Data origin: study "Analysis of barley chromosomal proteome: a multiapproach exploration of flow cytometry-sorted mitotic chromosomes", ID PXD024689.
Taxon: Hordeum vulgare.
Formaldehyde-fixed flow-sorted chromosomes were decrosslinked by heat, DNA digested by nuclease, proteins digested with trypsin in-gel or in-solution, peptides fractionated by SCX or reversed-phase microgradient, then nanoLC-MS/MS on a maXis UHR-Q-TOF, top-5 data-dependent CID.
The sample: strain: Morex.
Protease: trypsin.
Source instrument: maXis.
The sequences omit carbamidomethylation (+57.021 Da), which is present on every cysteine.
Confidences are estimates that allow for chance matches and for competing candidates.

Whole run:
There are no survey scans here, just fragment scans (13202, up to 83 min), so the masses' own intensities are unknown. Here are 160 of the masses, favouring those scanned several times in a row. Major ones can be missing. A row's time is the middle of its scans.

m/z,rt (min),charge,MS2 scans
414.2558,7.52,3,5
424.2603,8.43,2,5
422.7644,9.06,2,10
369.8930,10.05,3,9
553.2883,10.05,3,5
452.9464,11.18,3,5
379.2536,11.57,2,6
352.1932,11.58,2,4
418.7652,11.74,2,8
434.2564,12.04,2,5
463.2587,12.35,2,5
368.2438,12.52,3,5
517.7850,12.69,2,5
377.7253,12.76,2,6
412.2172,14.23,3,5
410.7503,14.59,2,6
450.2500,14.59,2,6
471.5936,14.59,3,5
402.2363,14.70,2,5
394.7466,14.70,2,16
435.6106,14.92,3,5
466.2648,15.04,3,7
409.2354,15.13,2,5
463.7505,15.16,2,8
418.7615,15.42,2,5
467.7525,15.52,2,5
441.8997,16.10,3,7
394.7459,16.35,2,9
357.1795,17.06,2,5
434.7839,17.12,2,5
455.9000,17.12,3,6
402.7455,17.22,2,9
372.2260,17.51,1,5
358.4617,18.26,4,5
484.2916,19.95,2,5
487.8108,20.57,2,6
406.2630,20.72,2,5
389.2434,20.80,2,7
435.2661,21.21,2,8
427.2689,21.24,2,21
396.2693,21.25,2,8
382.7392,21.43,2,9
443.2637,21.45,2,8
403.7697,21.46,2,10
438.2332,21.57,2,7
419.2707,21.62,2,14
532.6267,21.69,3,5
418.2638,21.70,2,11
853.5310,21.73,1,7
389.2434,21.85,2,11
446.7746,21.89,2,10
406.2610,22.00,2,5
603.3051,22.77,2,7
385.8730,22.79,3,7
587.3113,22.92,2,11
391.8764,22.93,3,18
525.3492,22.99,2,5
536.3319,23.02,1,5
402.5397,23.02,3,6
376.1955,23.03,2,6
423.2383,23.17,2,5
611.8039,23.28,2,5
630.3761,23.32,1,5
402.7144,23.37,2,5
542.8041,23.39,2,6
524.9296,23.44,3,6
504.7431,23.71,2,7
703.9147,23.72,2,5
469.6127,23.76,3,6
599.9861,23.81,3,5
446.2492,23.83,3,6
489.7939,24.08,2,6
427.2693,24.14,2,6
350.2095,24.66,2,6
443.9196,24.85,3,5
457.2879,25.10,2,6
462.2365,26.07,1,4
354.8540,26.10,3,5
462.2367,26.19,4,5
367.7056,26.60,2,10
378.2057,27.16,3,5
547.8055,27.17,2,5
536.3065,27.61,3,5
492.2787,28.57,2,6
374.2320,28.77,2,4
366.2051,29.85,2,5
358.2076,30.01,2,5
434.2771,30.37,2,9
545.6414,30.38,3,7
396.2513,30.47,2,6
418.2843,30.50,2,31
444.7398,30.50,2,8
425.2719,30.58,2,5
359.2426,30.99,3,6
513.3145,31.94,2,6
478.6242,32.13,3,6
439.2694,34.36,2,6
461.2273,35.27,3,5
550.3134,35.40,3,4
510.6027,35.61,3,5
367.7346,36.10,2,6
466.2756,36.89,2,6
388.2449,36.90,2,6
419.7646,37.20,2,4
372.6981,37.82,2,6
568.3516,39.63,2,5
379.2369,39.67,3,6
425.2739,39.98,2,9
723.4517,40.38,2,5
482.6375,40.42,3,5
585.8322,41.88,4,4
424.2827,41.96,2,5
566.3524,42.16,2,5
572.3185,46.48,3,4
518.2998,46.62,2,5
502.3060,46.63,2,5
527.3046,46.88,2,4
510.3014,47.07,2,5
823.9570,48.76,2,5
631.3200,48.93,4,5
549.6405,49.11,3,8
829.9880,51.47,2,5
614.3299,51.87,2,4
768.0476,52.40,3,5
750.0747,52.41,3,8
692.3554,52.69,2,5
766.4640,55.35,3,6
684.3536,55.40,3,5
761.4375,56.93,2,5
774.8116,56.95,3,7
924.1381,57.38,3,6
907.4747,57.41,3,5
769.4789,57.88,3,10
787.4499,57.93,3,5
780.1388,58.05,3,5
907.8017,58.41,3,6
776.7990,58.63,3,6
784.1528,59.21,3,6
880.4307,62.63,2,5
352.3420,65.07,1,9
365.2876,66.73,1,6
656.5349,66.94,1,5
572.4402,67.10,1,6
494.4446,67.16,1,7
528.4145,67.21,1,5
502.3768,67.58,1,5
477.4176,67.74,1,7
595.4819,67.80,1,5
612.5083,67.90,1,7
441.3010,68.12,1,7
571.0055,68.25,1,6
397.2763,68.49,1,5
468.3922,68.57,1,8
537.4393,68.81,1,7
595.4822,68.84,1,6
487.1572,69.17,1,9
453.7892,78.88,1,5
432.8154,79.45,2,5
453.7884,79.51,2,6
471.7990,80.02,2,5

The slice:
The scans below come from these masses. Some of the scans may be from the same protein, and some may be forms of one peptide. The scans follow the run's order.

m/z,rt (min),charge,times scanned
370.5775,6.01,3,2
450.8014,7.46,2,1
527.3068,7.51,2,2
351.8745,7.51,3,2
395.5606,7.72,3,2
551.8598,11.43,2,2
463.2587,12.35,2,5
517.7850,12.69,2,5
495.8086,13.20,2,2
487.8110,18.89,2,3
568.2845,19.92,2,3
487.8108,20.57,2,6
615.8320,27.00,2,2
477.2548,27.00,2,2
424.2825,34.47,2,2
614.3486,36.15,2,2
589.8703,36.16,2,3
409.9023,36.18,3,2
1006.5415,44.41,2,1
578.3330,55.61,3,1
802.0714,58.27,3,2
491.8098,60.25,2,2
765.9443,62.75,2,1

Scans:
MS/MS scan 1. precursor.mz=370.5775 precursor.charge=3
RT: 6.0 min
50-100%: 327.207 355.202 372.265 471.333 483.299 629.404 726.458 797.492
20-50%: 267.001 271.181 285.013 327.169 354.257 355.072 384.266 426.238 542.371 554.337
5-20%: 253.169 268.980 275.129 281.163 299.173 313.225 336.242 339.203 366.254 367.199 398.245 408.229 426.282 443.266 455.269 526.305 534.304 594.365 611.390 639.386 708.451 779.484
First choice: LAKAPSAVKPK
Est. probability: 0.99
Other possibilities: none in contention
Interpreted peaks: 271.18 = int. AKA, 313.23 = b3, 327.17 = int. APSA, 355.20 = int. PSAV, 366.25 = b4-H2O, 372.27 = y3, 384.27 = b4, 471.33 = y4, 483.30 = int. PSAVK, 542.37 = y5, 611.39 = y6-H2O, 629.40 = y6, 639.39 = b7, 708.45 = y7-H2O, 726.46 = y7, 779.48 = y8-H2O, 797.49 = y8

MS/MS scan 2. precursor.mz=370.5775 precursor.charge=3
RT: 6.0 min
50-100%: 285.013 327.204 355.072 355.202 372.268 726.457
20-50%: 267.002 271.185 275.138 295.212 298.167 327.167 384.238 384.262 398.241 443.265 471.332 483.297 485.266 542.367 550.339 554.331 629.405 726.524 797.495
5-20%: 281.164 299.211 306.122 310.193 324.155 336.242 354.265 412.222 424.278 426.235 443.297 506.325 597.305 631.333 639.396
Same precursor as scan 1 and at about the same time. The peaks in common include scan 1's b4, b7, y3, y4, y5, y6, y7 and y8.
First choice: LAKAPSAVKPK
Est. probability: 0.99
Other possibilities: none in contention
Interpreted peaks: 295.21 = b3-H2O, 299.21 = int. AVK, 327.17 = int. APSA, 355.20 = int. PSAV, 372.27 = y3, 384.26 = b4, 471.33 = y4, 483.30 = int. PSAVK, 542.37 = y5, 550.34 = b6-H2O, 629.41 = y6, 639.40 = b7, 726.46 = y7, 797.50 = y8

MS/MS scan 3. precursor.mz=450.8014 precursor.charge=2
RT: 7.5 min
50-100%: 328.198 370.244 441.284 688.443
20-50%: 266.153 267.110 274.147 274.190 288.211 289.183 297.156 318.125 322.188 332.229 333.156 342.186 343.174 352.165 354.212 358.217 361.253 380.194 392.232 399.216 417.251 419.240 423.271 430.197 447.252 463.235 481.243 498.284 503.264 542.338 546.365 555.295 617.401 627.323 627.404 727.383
First choice: LVAAGKLTK
Est. probability: 0.65
Other possibilities: none in contention
Interpreted peaks: 546.37 = y5, 617.40 = y6, 688.44 = y7

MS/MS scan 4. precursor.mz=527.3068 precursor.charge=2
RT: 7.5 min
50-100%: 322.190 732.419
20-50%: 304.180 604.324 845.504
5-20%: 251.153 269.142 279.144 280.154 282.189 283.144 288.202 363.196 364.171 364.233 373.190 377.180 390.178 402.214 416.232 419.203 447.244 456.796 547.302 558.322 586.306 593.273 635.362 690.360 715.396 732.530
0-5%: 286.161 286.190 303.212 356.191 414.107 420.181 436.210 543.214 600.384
First choice: AHLPANFRK
Est. probability: 0.99
Other possibilities: none in contention
Interpreted peaks: 251.15 = int. HL, 286.19 = y2-NH3, 303.21 = y2, 304.18 = b3-H2O, 322.19 = b3, 547.30 = y4-NH3, 604.32 = b6, 635.36 = y5, 715.40 = y6-NH3, 732.42 = y6, 845.50 = y7

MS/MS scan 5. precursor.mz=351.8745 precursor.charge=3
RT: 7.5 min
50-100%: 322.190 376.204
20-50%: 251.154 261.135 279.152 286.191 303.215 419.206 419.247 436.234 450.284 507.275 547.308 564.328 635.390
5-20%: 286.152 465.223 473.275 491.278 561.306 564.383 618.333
First choice: AHLPANFRK
Est. probability: 0.80
Other possibilities: none in contention
Interpreted peaks: 251.15 = int. HL, 286.19 = y2-NH3, 303.22 = y2, 322.19 = b3, 376.20 = b7 2+, 419.25 = b4, 450.28 = y3, 547.31 = y4-NH3, 564.33 = y4, 618.33 = y5-NH3

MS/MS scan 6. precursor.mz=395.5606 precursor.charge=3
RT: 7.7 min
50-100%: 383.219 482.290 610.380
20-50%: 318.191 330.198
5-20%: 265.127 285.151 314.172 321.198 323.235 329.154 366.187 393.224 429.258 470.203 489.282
First choice: VVDNFKVHAR
Est. probability: 0.90
Other possibilities: none in contention
Interpreted peaks: 314.17 = b3, 366.19 = y3-NH3, 383.22 = y3, 482.29 = y4, 489.28 = int. NFKV, 610.38 = y5

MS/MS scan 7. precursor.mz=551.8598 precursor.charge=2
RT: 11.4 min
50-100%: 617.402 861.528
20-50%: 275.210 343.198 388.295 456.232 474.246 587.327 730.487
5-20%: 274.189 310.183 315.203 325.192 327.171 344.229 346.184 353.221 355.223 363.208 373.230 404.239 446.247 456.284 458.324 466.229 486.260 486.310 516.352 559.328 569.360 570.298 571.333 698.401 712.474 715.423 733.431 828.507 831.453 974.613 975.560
First choice: KIMLTQIKK
Est. probability: 0.95
Other possibilities: none in contention
Interpreted peaks: 275.21 = y2, 325.19 = int. LTQ-H2O, 343.20 = int. LTQ, 346.18 = int. MLT, 373.23 = b3, 388.30 = y3, 456.28 = int. LTQI, 486.31 = b4, 516.35 = y4, 617.40 = y5, 698.40 = b6-NH3, 712.47 = y6-H2O, 715.42 = b6, 730.49 = y6, 828.51 = b7, 861.53 = y7, 974.61 = y8

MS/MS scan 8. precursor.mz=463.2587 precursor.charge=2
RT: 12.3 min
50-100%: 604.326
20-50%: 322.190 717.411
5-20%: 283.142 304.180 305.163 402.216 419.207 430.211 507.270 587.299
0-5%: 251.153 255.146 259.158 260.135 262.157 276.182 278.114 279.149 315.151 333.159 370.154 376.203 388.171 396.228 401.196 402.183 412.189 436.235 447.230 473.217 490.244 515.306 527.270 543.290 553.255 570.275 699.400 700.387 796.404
Compared with scan 4, this peptide measures about 128.10 Da lighter. Recurring here: scan 4's b3 and b6. Moved by the same mass: that scan's y5 to 507.27 (y4 here), y7 to 717.41 (y6 here).
First choice: AHLPANFR
Est. probability: 0.99
Other possibilities: none in contention
Interpreted peaks: 251.15 = int. HL, 283.14 = int. PAN, 304.18 = b3-H2O, 305.16 = y2-NH3, 322.19 = b3, 333.16 = int. ANF, 376.20 = b7 2+, 396.23 = int. LPAN, 419.21 = y3-NH3, 430.21 = int. PANF, 436.24 = y3, 490.24 = y4-NH3, 507.27 = y4, 587.30 = b6-NH3, 604.33 = b6, 700.39 = y6-NH3, 717.41 = y6

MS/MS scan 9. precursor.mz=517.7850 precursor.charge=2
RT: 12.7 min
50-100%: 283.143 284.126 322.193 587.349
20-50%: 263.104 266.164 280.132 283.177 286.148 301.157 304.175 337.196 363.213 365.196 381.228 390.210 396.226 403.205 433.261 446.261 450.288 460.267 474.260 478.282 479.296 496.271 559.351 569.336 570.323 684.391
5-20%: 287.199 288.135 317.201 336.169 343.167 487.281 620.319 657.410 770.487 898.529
First choice: HKAHLPANF
Est. probability: 0.99
Other possibilities: none in contention
Interpreted peaks: 263.10 = y2-NH3, 266.16 = b2, 280.13 = y2, 283.14 = int. PAN, 337.20 = b3, 396.23 = int. LPAN, 450.29 = int. KAHL, 474.26 = b4, 559.35 = a5, 569.34 = b5-H2O, 570.32 = b5-NH3, 587.35 = b5, 684.39 = b6

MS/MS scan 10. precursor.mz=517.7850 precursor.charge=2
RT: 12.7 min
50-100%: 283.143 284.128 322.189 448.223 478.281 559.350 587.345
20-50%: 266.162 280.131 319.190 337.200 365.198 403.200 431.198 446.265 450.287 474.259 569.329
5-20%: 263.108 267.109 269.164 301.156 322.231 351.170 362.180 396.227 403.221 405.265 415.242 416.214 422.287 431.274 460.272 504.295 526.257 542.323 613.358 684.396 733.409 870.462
The same precursor as scan 9 and at about the same time. Shared peaks include scan 9's b2, b3, b4, b5, b6 and y2.
First choice: HKAHLPANF
Est. probability: 0.99
Other possibilities: none in contention
Interpreted peaks: 266.16 = b2, 280.13 = y2, 283.14 = int. PAN, 319.19 = b3-H2O, 322.19 = int. AHL, 337.20 = b3, 351.17 = y3, 396.23 = int. LPAN, 431.20 = y4-NH3, 446.27 = a4, 448.22 = y4, 450.29 = int. KAHL, 474.26 = b4, 559.35 = a5, 569.33 = b5-H2O, 587.35 = b5, 684.40 = b6

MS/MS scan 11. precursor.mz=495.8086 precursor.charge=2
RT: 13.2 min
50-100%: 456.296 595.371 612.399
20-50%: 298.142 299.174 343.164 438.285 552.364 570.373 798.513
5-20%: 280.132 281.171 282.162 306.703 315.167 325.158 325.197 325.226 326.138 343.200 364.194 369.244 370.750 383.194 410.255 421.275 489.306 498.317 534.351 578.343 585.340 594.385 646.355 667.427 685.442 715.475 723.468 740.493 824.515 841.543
First choice: KM(+15.99)LLTQIK
Est. probability: 0.80
Other possibilities: KIM(+15.99)LTQIK [0.10]
More than one peptide fits the precursor and some of the fragments.
Interpreted peaks under the best match: 325.23 = b3-CH4SO, 489.31 = y4, 585.34 = b5-H2O, 715.48 = y6, 798.51 = y7-CH4SO

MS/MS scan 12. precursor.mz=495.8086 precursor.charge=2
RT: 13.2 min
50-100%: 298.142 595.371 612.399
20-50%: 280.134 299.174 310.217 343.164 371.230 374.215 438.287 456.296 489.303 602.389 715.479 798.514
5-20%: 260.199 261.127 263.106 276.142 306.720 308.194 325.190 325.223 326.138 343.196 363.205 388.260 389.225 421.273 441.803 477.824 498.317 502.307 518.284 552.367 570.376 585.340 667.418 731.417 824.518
First choice: KM(+15.99)LLTQIK
Est. probability: 0.98
Other possibilities: none in contention
Interpreted peaks: 260.20 = y2, 276.14 = b2, 325.22 = b3-CH4SO, 371.23 = y3-NH3, 374.22 = int. M(+15.99)LL, 388.26 = y3, 389.23 = b3, 489.30 = y4, 502.31 = b4, 585.34 = b5-H2O, 602.39 = y5, 667.42 = b6-CH4SO, 715.48 = y6, 731.42 = b6, 798.51 = y7-CH4SO

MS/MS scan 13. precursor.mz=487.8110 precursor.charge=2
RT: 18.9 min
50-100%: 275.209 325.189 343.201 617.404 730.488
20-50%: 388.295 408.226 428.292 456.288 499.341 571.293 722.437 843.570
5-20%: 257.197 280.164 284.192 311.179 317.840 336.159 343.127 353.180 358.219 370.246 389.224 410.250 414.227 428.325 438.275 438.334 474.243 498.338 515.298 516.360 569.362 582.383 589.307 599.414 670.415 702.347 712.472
First choice: MLLTQIKK
Est. probability: 0.95
Other possibilities: none in contention
Interpreted peaks: 257.20 = y2-H2O, 275.21 = y2, 325.19 = int. LTQ-H2O, 343.20 = int. LTQ, 358.22 = b3, 370.25 = int. QIK, 388.30 = y3, 456.29 = int. LLTQ, 516.36 = y4, 617.40 = y5, 712.47 = y6-H2O, 730.49 = y6, 843.57 = y7

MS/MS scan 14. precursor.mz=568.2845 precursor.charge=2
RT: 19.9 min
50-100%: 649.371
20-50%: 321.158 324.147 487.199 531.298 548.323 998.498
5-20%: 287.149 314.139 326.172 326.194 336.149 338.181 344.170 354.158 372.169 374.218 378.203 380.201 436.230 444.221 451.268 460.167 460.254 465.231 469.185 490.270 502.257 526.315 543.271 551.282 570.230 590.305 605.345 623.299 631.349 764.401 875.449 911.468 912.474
First choice: HSFDTPLYR
Est. probability: 0.99
Other possibilities: none in contention
Interpreted peaks: 314.14 = int. DTP, 321.16 = y2-NH3, 338.18 = y2, 344.17 = a3, 354.16 = b3-H2O, 372.17 = b3, 451.27 = y3, 469.19 = b4-H2O, 487.20 = b4, 531.30 = y4-NH3, 548.32 = y4, 570.23 = b5-H2O, 649.37 = y5, 764.40 = y6, 911.47 = y7, 998.50 = y8

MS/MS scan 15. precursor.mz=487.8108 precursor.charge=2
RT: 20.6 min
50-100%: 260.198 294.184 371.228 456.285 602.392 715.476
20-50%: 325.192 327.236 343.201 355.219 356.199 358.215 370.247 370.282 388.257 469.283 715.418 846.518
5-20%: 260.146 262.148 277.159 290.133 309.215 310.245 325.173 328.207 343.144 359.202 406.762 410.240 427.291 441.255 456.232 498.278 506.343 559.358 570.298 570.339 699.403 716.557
Compared with scan 12, the neutral mass is about 16.00 Da lighter. Shared peaks include scan 12's y2, y3, y5 and y6. Shifted by that mass: that scan's b2 to 260.15, b6 to 715.42.
First choice: KMLLTQIK
Est. probability: 0.95
Other possibilities: none in contention
Interpreted peaks: 260.15 = b2, 260.20 = y2, 294.18 = b5 2+, 325.19 = int. LTQ-H2O, 343.20 = int. LTQ, 355.22 = b3-H2O, 356.20 = b3-NH3, 358.22 = b6 2+, 370.25 = y3-H2O, 371.23 = y3-NH3, 388.26 = y3, 456.29 = int. LLTQ, 469.28 = b4-NH3, 570.34 = b5-NH3, 602.39 = y5, 715.42 = b6, 715.48 = y6, 846.52 = y7

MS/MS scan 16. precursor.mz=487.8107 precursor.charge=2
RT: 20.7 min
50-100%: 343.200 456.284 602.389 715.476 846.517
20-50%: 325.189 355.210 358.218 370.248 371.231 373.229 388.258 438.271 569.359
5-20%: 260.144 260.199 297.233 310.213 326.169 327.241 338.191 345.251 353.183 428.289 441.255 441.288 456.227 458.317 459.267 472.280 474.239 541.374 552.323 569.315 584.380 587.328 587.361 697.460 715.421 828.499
The same precursor as scan 15 and at about the same time. Recurring here: scan 15's b2, b6, b6 2+, y2, y3, y5, y6 and y7.
First choice: KMLLTQIK
Est. probability: 0.99
Other possibilities: none in contention
Interpreted peaks: 260.14 = b2, 260.20 = y2, 325.19 = int. LTQ-H2O, 343.20 = int. LTQ, 358.22 = b6 2+, 370.25 = y3-H2O, 371.23 = y3-NH3, 373.23 = b3, 388.26 = y3, 456.28 = int. LLTQ, 459.27 = int. MLLT, 472.28 = y4-NH3, 584.38 = y5-H2O, 587.36 = b5, 602.39 = y5, 697.46 = y6-H2O, 715.42 = b6, 715.48 = y6, 828.50 = b7, 846.52 = y7

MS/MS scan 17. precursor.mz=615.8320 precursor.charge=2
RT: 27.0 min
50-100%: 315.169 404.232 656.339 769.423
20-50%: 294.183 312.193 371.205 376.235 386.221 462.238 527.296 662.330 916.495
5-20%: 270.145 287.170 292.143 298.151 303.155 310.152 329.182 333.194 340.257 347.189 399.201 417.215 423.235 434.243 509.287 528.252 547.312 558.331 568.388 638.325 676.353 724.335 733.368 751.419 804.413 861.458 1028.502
First choice: SNIFIEGVSHK
Est. probability: 0.99
Other possibilities: none in contention
Interpreted peaks: 287.17 = a3, 315.17 = b3, 371.21 = y3, 434.24 = a4, 462.24 = b4, 509.29 = y5-H2O, 527.30 = y5, 638.33 = y6-H2O, 656.34 = y6, 751.42 = y7-H2O, 769.42 = y7, 916.50 = y8

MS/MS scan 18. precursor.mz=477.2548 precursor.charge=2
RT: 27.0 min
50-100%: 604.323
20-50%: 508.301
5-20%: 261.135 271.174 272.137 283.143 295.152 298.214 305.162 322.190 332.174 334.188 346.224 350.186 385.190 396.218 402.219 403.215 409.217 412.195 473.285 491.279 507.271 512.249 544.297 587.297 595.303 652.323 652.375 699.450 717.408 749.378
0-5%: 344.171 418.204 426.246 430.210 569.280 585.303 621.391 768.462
Against scan 8, the neutral mass is about 27.99 Da heavier. Shared peaks include scan 8's y4 and y6. Shifted by that mass: that scan's b3 to 350.19.
First choice: (+27.99)-AHLPANFR
Est. probability: 0.85
Other possibilities: none in contention
Interpreted peaks: 283.14 = int. PAN, 305.16 = y2-NH3, 322.19 = y2, 332.17 = b3-H2O, 350.19 = b3, 430.21 = int. PANF, 507.27 = y4, 587.30 = y5-NH3, 604.32 = y5, 717.41 = y6

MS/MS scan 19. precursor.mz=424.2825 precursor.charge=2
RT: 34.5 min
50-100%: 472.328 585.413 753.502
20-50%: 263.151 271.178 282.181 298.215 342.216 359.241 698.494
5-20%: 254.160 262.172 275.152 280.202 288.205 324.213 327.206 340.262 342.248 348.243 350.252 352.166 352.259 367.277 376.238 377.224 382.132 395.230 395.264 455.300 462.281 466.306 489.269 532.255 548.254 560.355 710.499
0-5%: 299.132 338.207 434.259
First choice: no peptide assigned

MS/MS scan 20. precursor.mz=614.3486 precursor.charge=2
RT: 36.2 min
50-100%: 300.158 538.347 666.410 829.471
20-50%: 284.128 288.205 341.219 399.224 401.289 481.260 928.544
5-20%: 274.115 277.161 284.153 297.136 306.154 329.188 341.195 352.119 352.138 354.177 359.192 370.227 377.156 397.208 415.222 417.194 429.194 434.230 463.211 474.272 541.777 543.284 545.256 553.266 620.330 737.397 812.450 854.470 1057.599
First choice: GIEVYQHLIR
Est. probability: 0.99
Other possibilities: none in contention
Interpreted peaks: 288.21 = y2, 300.16 = b3, 399.22 = b4, 401.29 = y3, 429.19 = int. YQH, 538.35 = y4, 666.41 = y5, 812.45 = y6-NH3, 829.47 = y6, 928.54 = y7, 1057.60 = y8

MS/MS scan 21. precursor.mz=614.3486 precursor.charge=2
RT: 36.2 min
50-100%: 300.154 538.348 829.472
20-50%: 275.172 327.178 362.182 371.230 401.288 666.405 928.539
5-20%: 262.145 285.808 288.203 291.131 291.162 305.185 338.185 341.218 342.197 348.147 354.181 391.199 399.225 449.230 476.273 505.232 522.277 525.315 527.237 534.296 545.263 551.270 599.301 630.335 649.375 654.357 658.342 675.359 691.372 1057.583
Same precursor as scan 20 and at about the same time. Recurring here: scan 20's b4, y2, y3, y4, y5, y6, y7 and y8.
First choice: GIEVYQHLIR
Est. probability: 0.99
Other possibilities: none in contention
Interpreted peaks: 288.20 = y2, 300.15 = b3, 371.23 = a4, 391.20 = int. VYQ, 399.23 = b4, 401.29 = y3, 538.35 = y4, 649.38 = y5-NH3, 666.41 = y5, 829.47 = y6, 928.54 = y7, 1057.58 = y8

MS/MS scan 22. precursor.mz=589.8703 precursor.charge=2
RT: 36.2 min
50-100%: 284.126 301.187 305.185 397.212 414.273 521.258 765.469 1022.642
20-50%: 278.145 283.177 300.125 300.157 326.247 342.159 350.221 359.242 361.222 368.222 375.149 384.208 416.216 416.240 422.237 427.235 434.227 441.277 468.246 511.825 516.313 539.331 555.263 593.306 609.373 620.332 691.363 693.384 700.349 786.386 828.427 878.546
First choice: GVPLRIEIGPK
Est. probability: 0.90
Other possibilities: none in contention
Interpreted peaks: 283.18 = y3-H2O, 300.16 = int. EIG, 301.19 = y3, 397.21 = int. EIGP, 414.27 = y4, 511.83 = y9 2+, 609.37 = int. PLRIE, 765.47 = b7, 878.55 = b8, 1022.64 = y9

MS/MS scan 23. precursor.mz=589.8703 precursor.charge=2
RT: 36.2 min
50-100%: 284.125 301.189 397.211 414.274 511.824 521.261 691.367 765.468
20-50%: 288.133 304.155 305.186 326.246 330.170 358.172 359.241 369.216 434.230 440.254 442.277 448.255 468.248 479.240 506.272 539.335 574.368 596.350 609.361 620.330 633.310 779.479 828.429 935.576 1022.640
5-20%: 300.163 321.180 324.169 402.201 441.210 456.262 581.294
Same precursor as scan 22 and at about the same time. Recurring here: that scan's b7, y3, y4, y9 and y9 2+.
First choice: GVPLRIEIGPK
Est. probability: 0.90
Other possibilities: none in contention
Interpreted peaks: 301.19 = y3, 397.21 = int. EIGP, 414.27 = y4, 511.82 = y9 2+, 765.47 = b7, 935.58 = b9, 1022.64 = y9

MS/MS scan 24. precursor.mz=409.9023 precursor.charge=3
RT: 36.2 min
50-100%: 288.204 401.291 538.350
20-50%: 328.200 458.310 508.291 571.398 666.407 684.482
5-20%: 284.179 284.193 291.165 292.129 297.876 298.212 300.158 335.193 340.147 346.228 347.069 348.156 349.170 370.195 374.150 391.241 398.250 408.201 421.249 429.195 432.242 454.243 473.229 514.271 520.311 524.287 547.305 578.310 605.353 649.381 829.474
The same neutral mass as scan 20, at another charge and at about the same time. The peaks in common include that scan's b3, y2, y3, y4, y5 and y6.
First choice: GIEVYQHLIR
Est. probability: 0.99
Other possibilities: none in contention
Interpreted peaks: 288.20 = y2, 300.16 = b3, 401.29 = y3, 538.35 = y4, 649.38 = y5-NH3, 666.41 = y5, 829.47 = y6

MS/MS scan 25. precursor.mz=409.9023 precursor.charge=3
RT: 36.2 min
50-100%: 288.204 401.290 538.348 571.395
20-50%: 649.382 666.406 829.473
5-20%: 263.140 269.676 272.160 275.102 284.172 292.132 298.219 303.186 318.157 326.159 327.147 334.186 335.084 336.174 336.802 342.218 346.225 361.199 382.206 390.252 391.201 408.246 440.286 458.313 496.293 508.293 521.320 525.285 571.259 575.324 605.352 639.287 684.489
Same precursor as scan 24 and at about the same time. Shared peaks include scan 24's y2, y3, y4, y5 and y6.
First choice: GIEVYQHLIR
Est. probability: 0.99
Other possibilities: none in contention
Interpreted peaks: 263.14 = int. VY, 269.68 = y4 2+, 272.16 = a3, 288.20 = y2, 292.13 = int. YQ, 391.20 = int. VYQ, 401.29 = y3, 521.32 = y4-NH3, 538.35 = y4, 649.38 = y5-NH3, 666.41 = y5, 829.47 = y6

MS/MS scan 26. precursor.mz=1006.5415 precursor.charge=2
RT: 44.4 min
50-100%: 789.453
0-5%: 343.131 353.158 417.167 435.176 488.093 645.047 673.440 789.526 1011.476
First choice: NYLSSMLNTAKQKASSLR
Est. probability: 0.60
Other possibilities: none in contention
Interpreted peaks: 789.45 = y7

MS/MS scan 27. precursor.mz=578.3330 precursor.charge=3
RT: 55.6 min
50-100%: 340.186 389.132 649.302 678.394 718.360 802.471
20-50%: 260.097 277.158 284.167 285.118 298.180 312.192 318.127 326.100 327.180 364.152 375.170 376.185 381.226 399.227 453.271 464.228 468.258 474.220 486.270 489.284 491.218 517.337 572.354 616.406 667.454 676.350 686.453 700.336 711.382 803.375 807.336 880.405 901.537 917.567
First choice: unidentified

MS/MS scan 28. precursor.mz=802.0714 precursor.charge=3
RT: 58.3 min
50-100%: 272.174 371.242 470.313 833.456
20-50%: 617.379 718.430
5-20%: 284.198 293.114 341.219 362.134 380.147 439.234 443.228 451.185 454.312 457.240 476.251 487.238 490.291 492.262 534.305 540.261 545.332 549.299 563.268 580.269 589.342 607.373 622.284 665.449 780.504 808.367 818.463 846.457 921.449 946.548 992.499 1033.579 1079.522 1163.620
First choice: YSQKDWLASYESLDTFVVPR
Est. probability: 0.99
Other possibilities: none in contention
Interpreted peaks: 272.17 = y2, 293.11 = int. YE, 362.13 = b3-NH3, 371.24 = y3, 380.15 = int. SYE, 451.19 = int. ASYE, 470.31 = y4, 540.26 = b9 2+, 617.38 = y5, 622.28 = b5, 718.43 = y6, 808.37 = b6, 833.46 = y7, 921.45 = b7, 946.55 = y8, 992.50 = b8, 1033.58 = y9, 1079.52 = b9

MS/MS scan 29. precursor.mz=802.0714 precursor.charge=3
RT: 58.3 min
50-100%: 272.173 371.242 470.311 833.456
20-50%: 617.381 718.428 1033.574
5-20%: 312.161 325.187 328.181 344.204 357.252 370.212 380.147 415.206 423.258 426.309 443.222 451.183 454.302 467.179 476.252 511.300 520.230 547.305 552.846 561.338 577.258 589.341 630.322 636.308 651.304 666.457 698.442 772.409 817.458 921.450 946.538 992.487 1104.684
The same precursor as scan 28 and at about the same time. Shared peaks include scan 28's y2, y3, y4, y5, y6, y7, y8 and y9.
First choice: YSQKDWLASYESLDTFVVPR
Est. probability: 0.99
Other possibilities: none in contention
Interpreted peaks: 272.17 = y2, 371.24 = y3, 380.15 = int. SYE, 451.18 = int. ASYE, 467.18 = int. SYES, 470.31 = y4, 617.38 = y5, 718.43 = y6, 833.46 = y7, 921.45 = b7, 946.54 = y8, 992.49 = b8, 1033.57 = y9

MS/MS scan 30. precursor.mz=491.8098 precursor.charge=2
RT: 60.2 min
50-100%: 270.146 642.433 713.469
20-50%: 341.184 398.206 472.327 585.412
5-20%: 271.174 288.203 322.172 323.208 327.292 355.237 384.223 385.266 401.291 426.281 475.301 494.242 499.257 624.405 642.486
First choice: ATPAKKAPAK
Est. probability: 0.60
Other possibilities: none in contention
Interpreted peaks: 270.15 = b3, 341.18 = b4, 642.43 = y6, 713.47 = y7

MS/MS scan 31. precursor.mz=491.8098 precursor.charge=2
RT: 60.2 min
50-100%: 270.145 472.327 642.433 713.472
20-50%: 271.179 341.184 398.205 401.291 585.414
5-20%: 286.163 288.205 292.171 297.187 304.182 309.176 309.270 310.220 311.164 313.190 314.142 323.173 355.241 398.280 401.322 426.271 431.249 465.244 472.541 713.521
First choice: ATPAKKAPAK
Est. probability: 0.55
Other possibilities: none in contention
Interpreted peaks: 270.15 = b3, 313.19 = a4, 323.17 = b4-H2O, 341.18 = b4, 642.43 = y6, 713.47 = y7

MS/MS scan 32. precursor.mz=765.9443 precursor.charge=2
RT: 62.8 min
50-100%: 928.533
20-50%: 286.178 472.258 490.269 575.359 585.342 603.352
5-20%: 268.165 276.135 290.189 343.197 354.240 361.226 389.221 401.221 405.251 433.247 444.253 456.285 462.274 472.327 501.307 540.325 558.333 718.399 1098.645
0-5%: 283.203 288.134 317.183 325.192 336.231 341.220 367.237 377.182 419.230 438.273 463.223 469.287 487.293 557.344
First choice: TLAFGIPIMDAIIR
Est. probability: 0.90
Other possibilities: none in contention
Interpreted peaks: 268.17 = b3-H2O, 276.14 = int. AFG, 286.18 = b3, 389.22 = int. LAFG, 405.25 = a4, 433.25 = b4, 462.27 = a5, 472.26 = b5-H2O, 472.33 = y4, 490.27 = b5, 575.36 = a6, 585.34 = b6-H2O, 603.35 = b6, 718.40 = y6, 928.53 = y8, 1098.65 = y10

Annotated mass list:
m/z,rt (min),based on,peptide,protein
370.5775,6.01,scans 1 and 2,LAKAPSAVKPK,a variant or close relative of H15 domain-containing protein (A0A8I6YMG7)
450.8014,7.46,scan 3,LVAAGKLTK (uncertain),"H15 domain-containing protein (A0A8I6YMG7), if the peptide is right"
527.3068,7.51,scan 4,AHLPANFRK,H15 domain-containing protein (A0A8I6YMG7)
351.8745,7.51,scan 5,AHLPANFRK (uncertain),"H15 domain-containing protein (A0A8I6YMG7), if the peptide is right"
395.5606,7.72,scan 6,VVDNFKVHAR,VATC
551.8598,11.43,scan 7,KIMLTQIKK,H15 domain-containing protein (A0A8I6YMG7)
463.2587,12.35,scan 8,AHLPANFR,H15 domain-containing protein (A0A8I6YMG7)
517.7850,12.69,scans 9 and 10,HKAHLPANF,H15 domain-containing protein (A0A8I6YMG7)
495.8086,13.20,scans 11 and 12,KM(+15.99)LLTQIK,a variant or close relative of H15 domain-containing protein (A0A8I6YMG7)
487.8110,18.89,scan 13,MLLTQIKK,a variant or close relative of H15 domain-containing protein (A0A8I6YMG7)
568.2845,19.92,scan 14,HSFDTPLYR,VATC
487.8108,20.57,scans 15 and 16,KMLLTQIK,a variant or close relative of H15 domain-containing protein (A0A8I6YMG7)
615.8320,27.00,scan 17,SNIFIEGVSHK,VATC
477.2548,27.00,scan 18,(+27.99)-AHLPANFR,H15 domain-containing protein (A0A8I6YMG7)
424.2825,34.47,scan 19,unlabelled,-
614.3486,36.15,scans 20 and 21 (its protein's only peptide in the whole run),GIEVYQHLIR,N-acyl-aliphatic-L-amino acid amidohydrolase (A0A8I6Z2G6) (rests on one peptide)
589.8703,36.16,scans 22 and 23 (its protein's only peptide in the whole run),GVPLRIEIGPK,proline--tRNA ligase (F2CTR2) (rests on one peptide)
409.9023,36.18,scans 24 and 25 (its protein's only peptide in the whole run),GIEVYQHLIR,N-acyl-aliphatic-L-amino acid amidohydrolase (A0A8I6Z2G6) (rests on one peptide)
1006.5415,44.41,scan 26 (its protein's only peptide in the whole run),NYLSSMLNTAKQKASSLR (uncertain),"Uncharacterized protein (A0A8I6YBF0), if the peptide is right (rests on one peptide)"
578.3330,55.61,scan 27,unlabelled,-
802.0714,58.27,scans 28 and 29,YSQKDWLASYESLDTFVVPR,VATC
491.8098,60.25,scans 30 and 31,ATPAKKAPAK (uncertain),"H15 domain-containing protein (A0A8I6YMG7), if the peptide is right"
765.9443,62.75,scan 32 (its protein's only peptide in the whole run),TLAFGIPIMDAIIR,RNA helicase (A0A8I6XK73) (rests on one peptide)

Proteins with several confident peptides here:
- Scans 1, 2, 4, 7, 8, 9, 10, 12, 13, 15, 16 and 18: 7 peptides of H15 domain-containing protein (LOC123452756, A0A8I6YMG7) or of its close relatives. Scans 3, 5, 11, 30 and 31 may belong here too.
- Scans 6, 14, 17, 28 and 29: 4 peptides of V-type proton ATPase subunit C (VATC, Q9SCB9). These scans cover residues 35-43, 67-77, 196-215 and 237-246 of its 354 residues.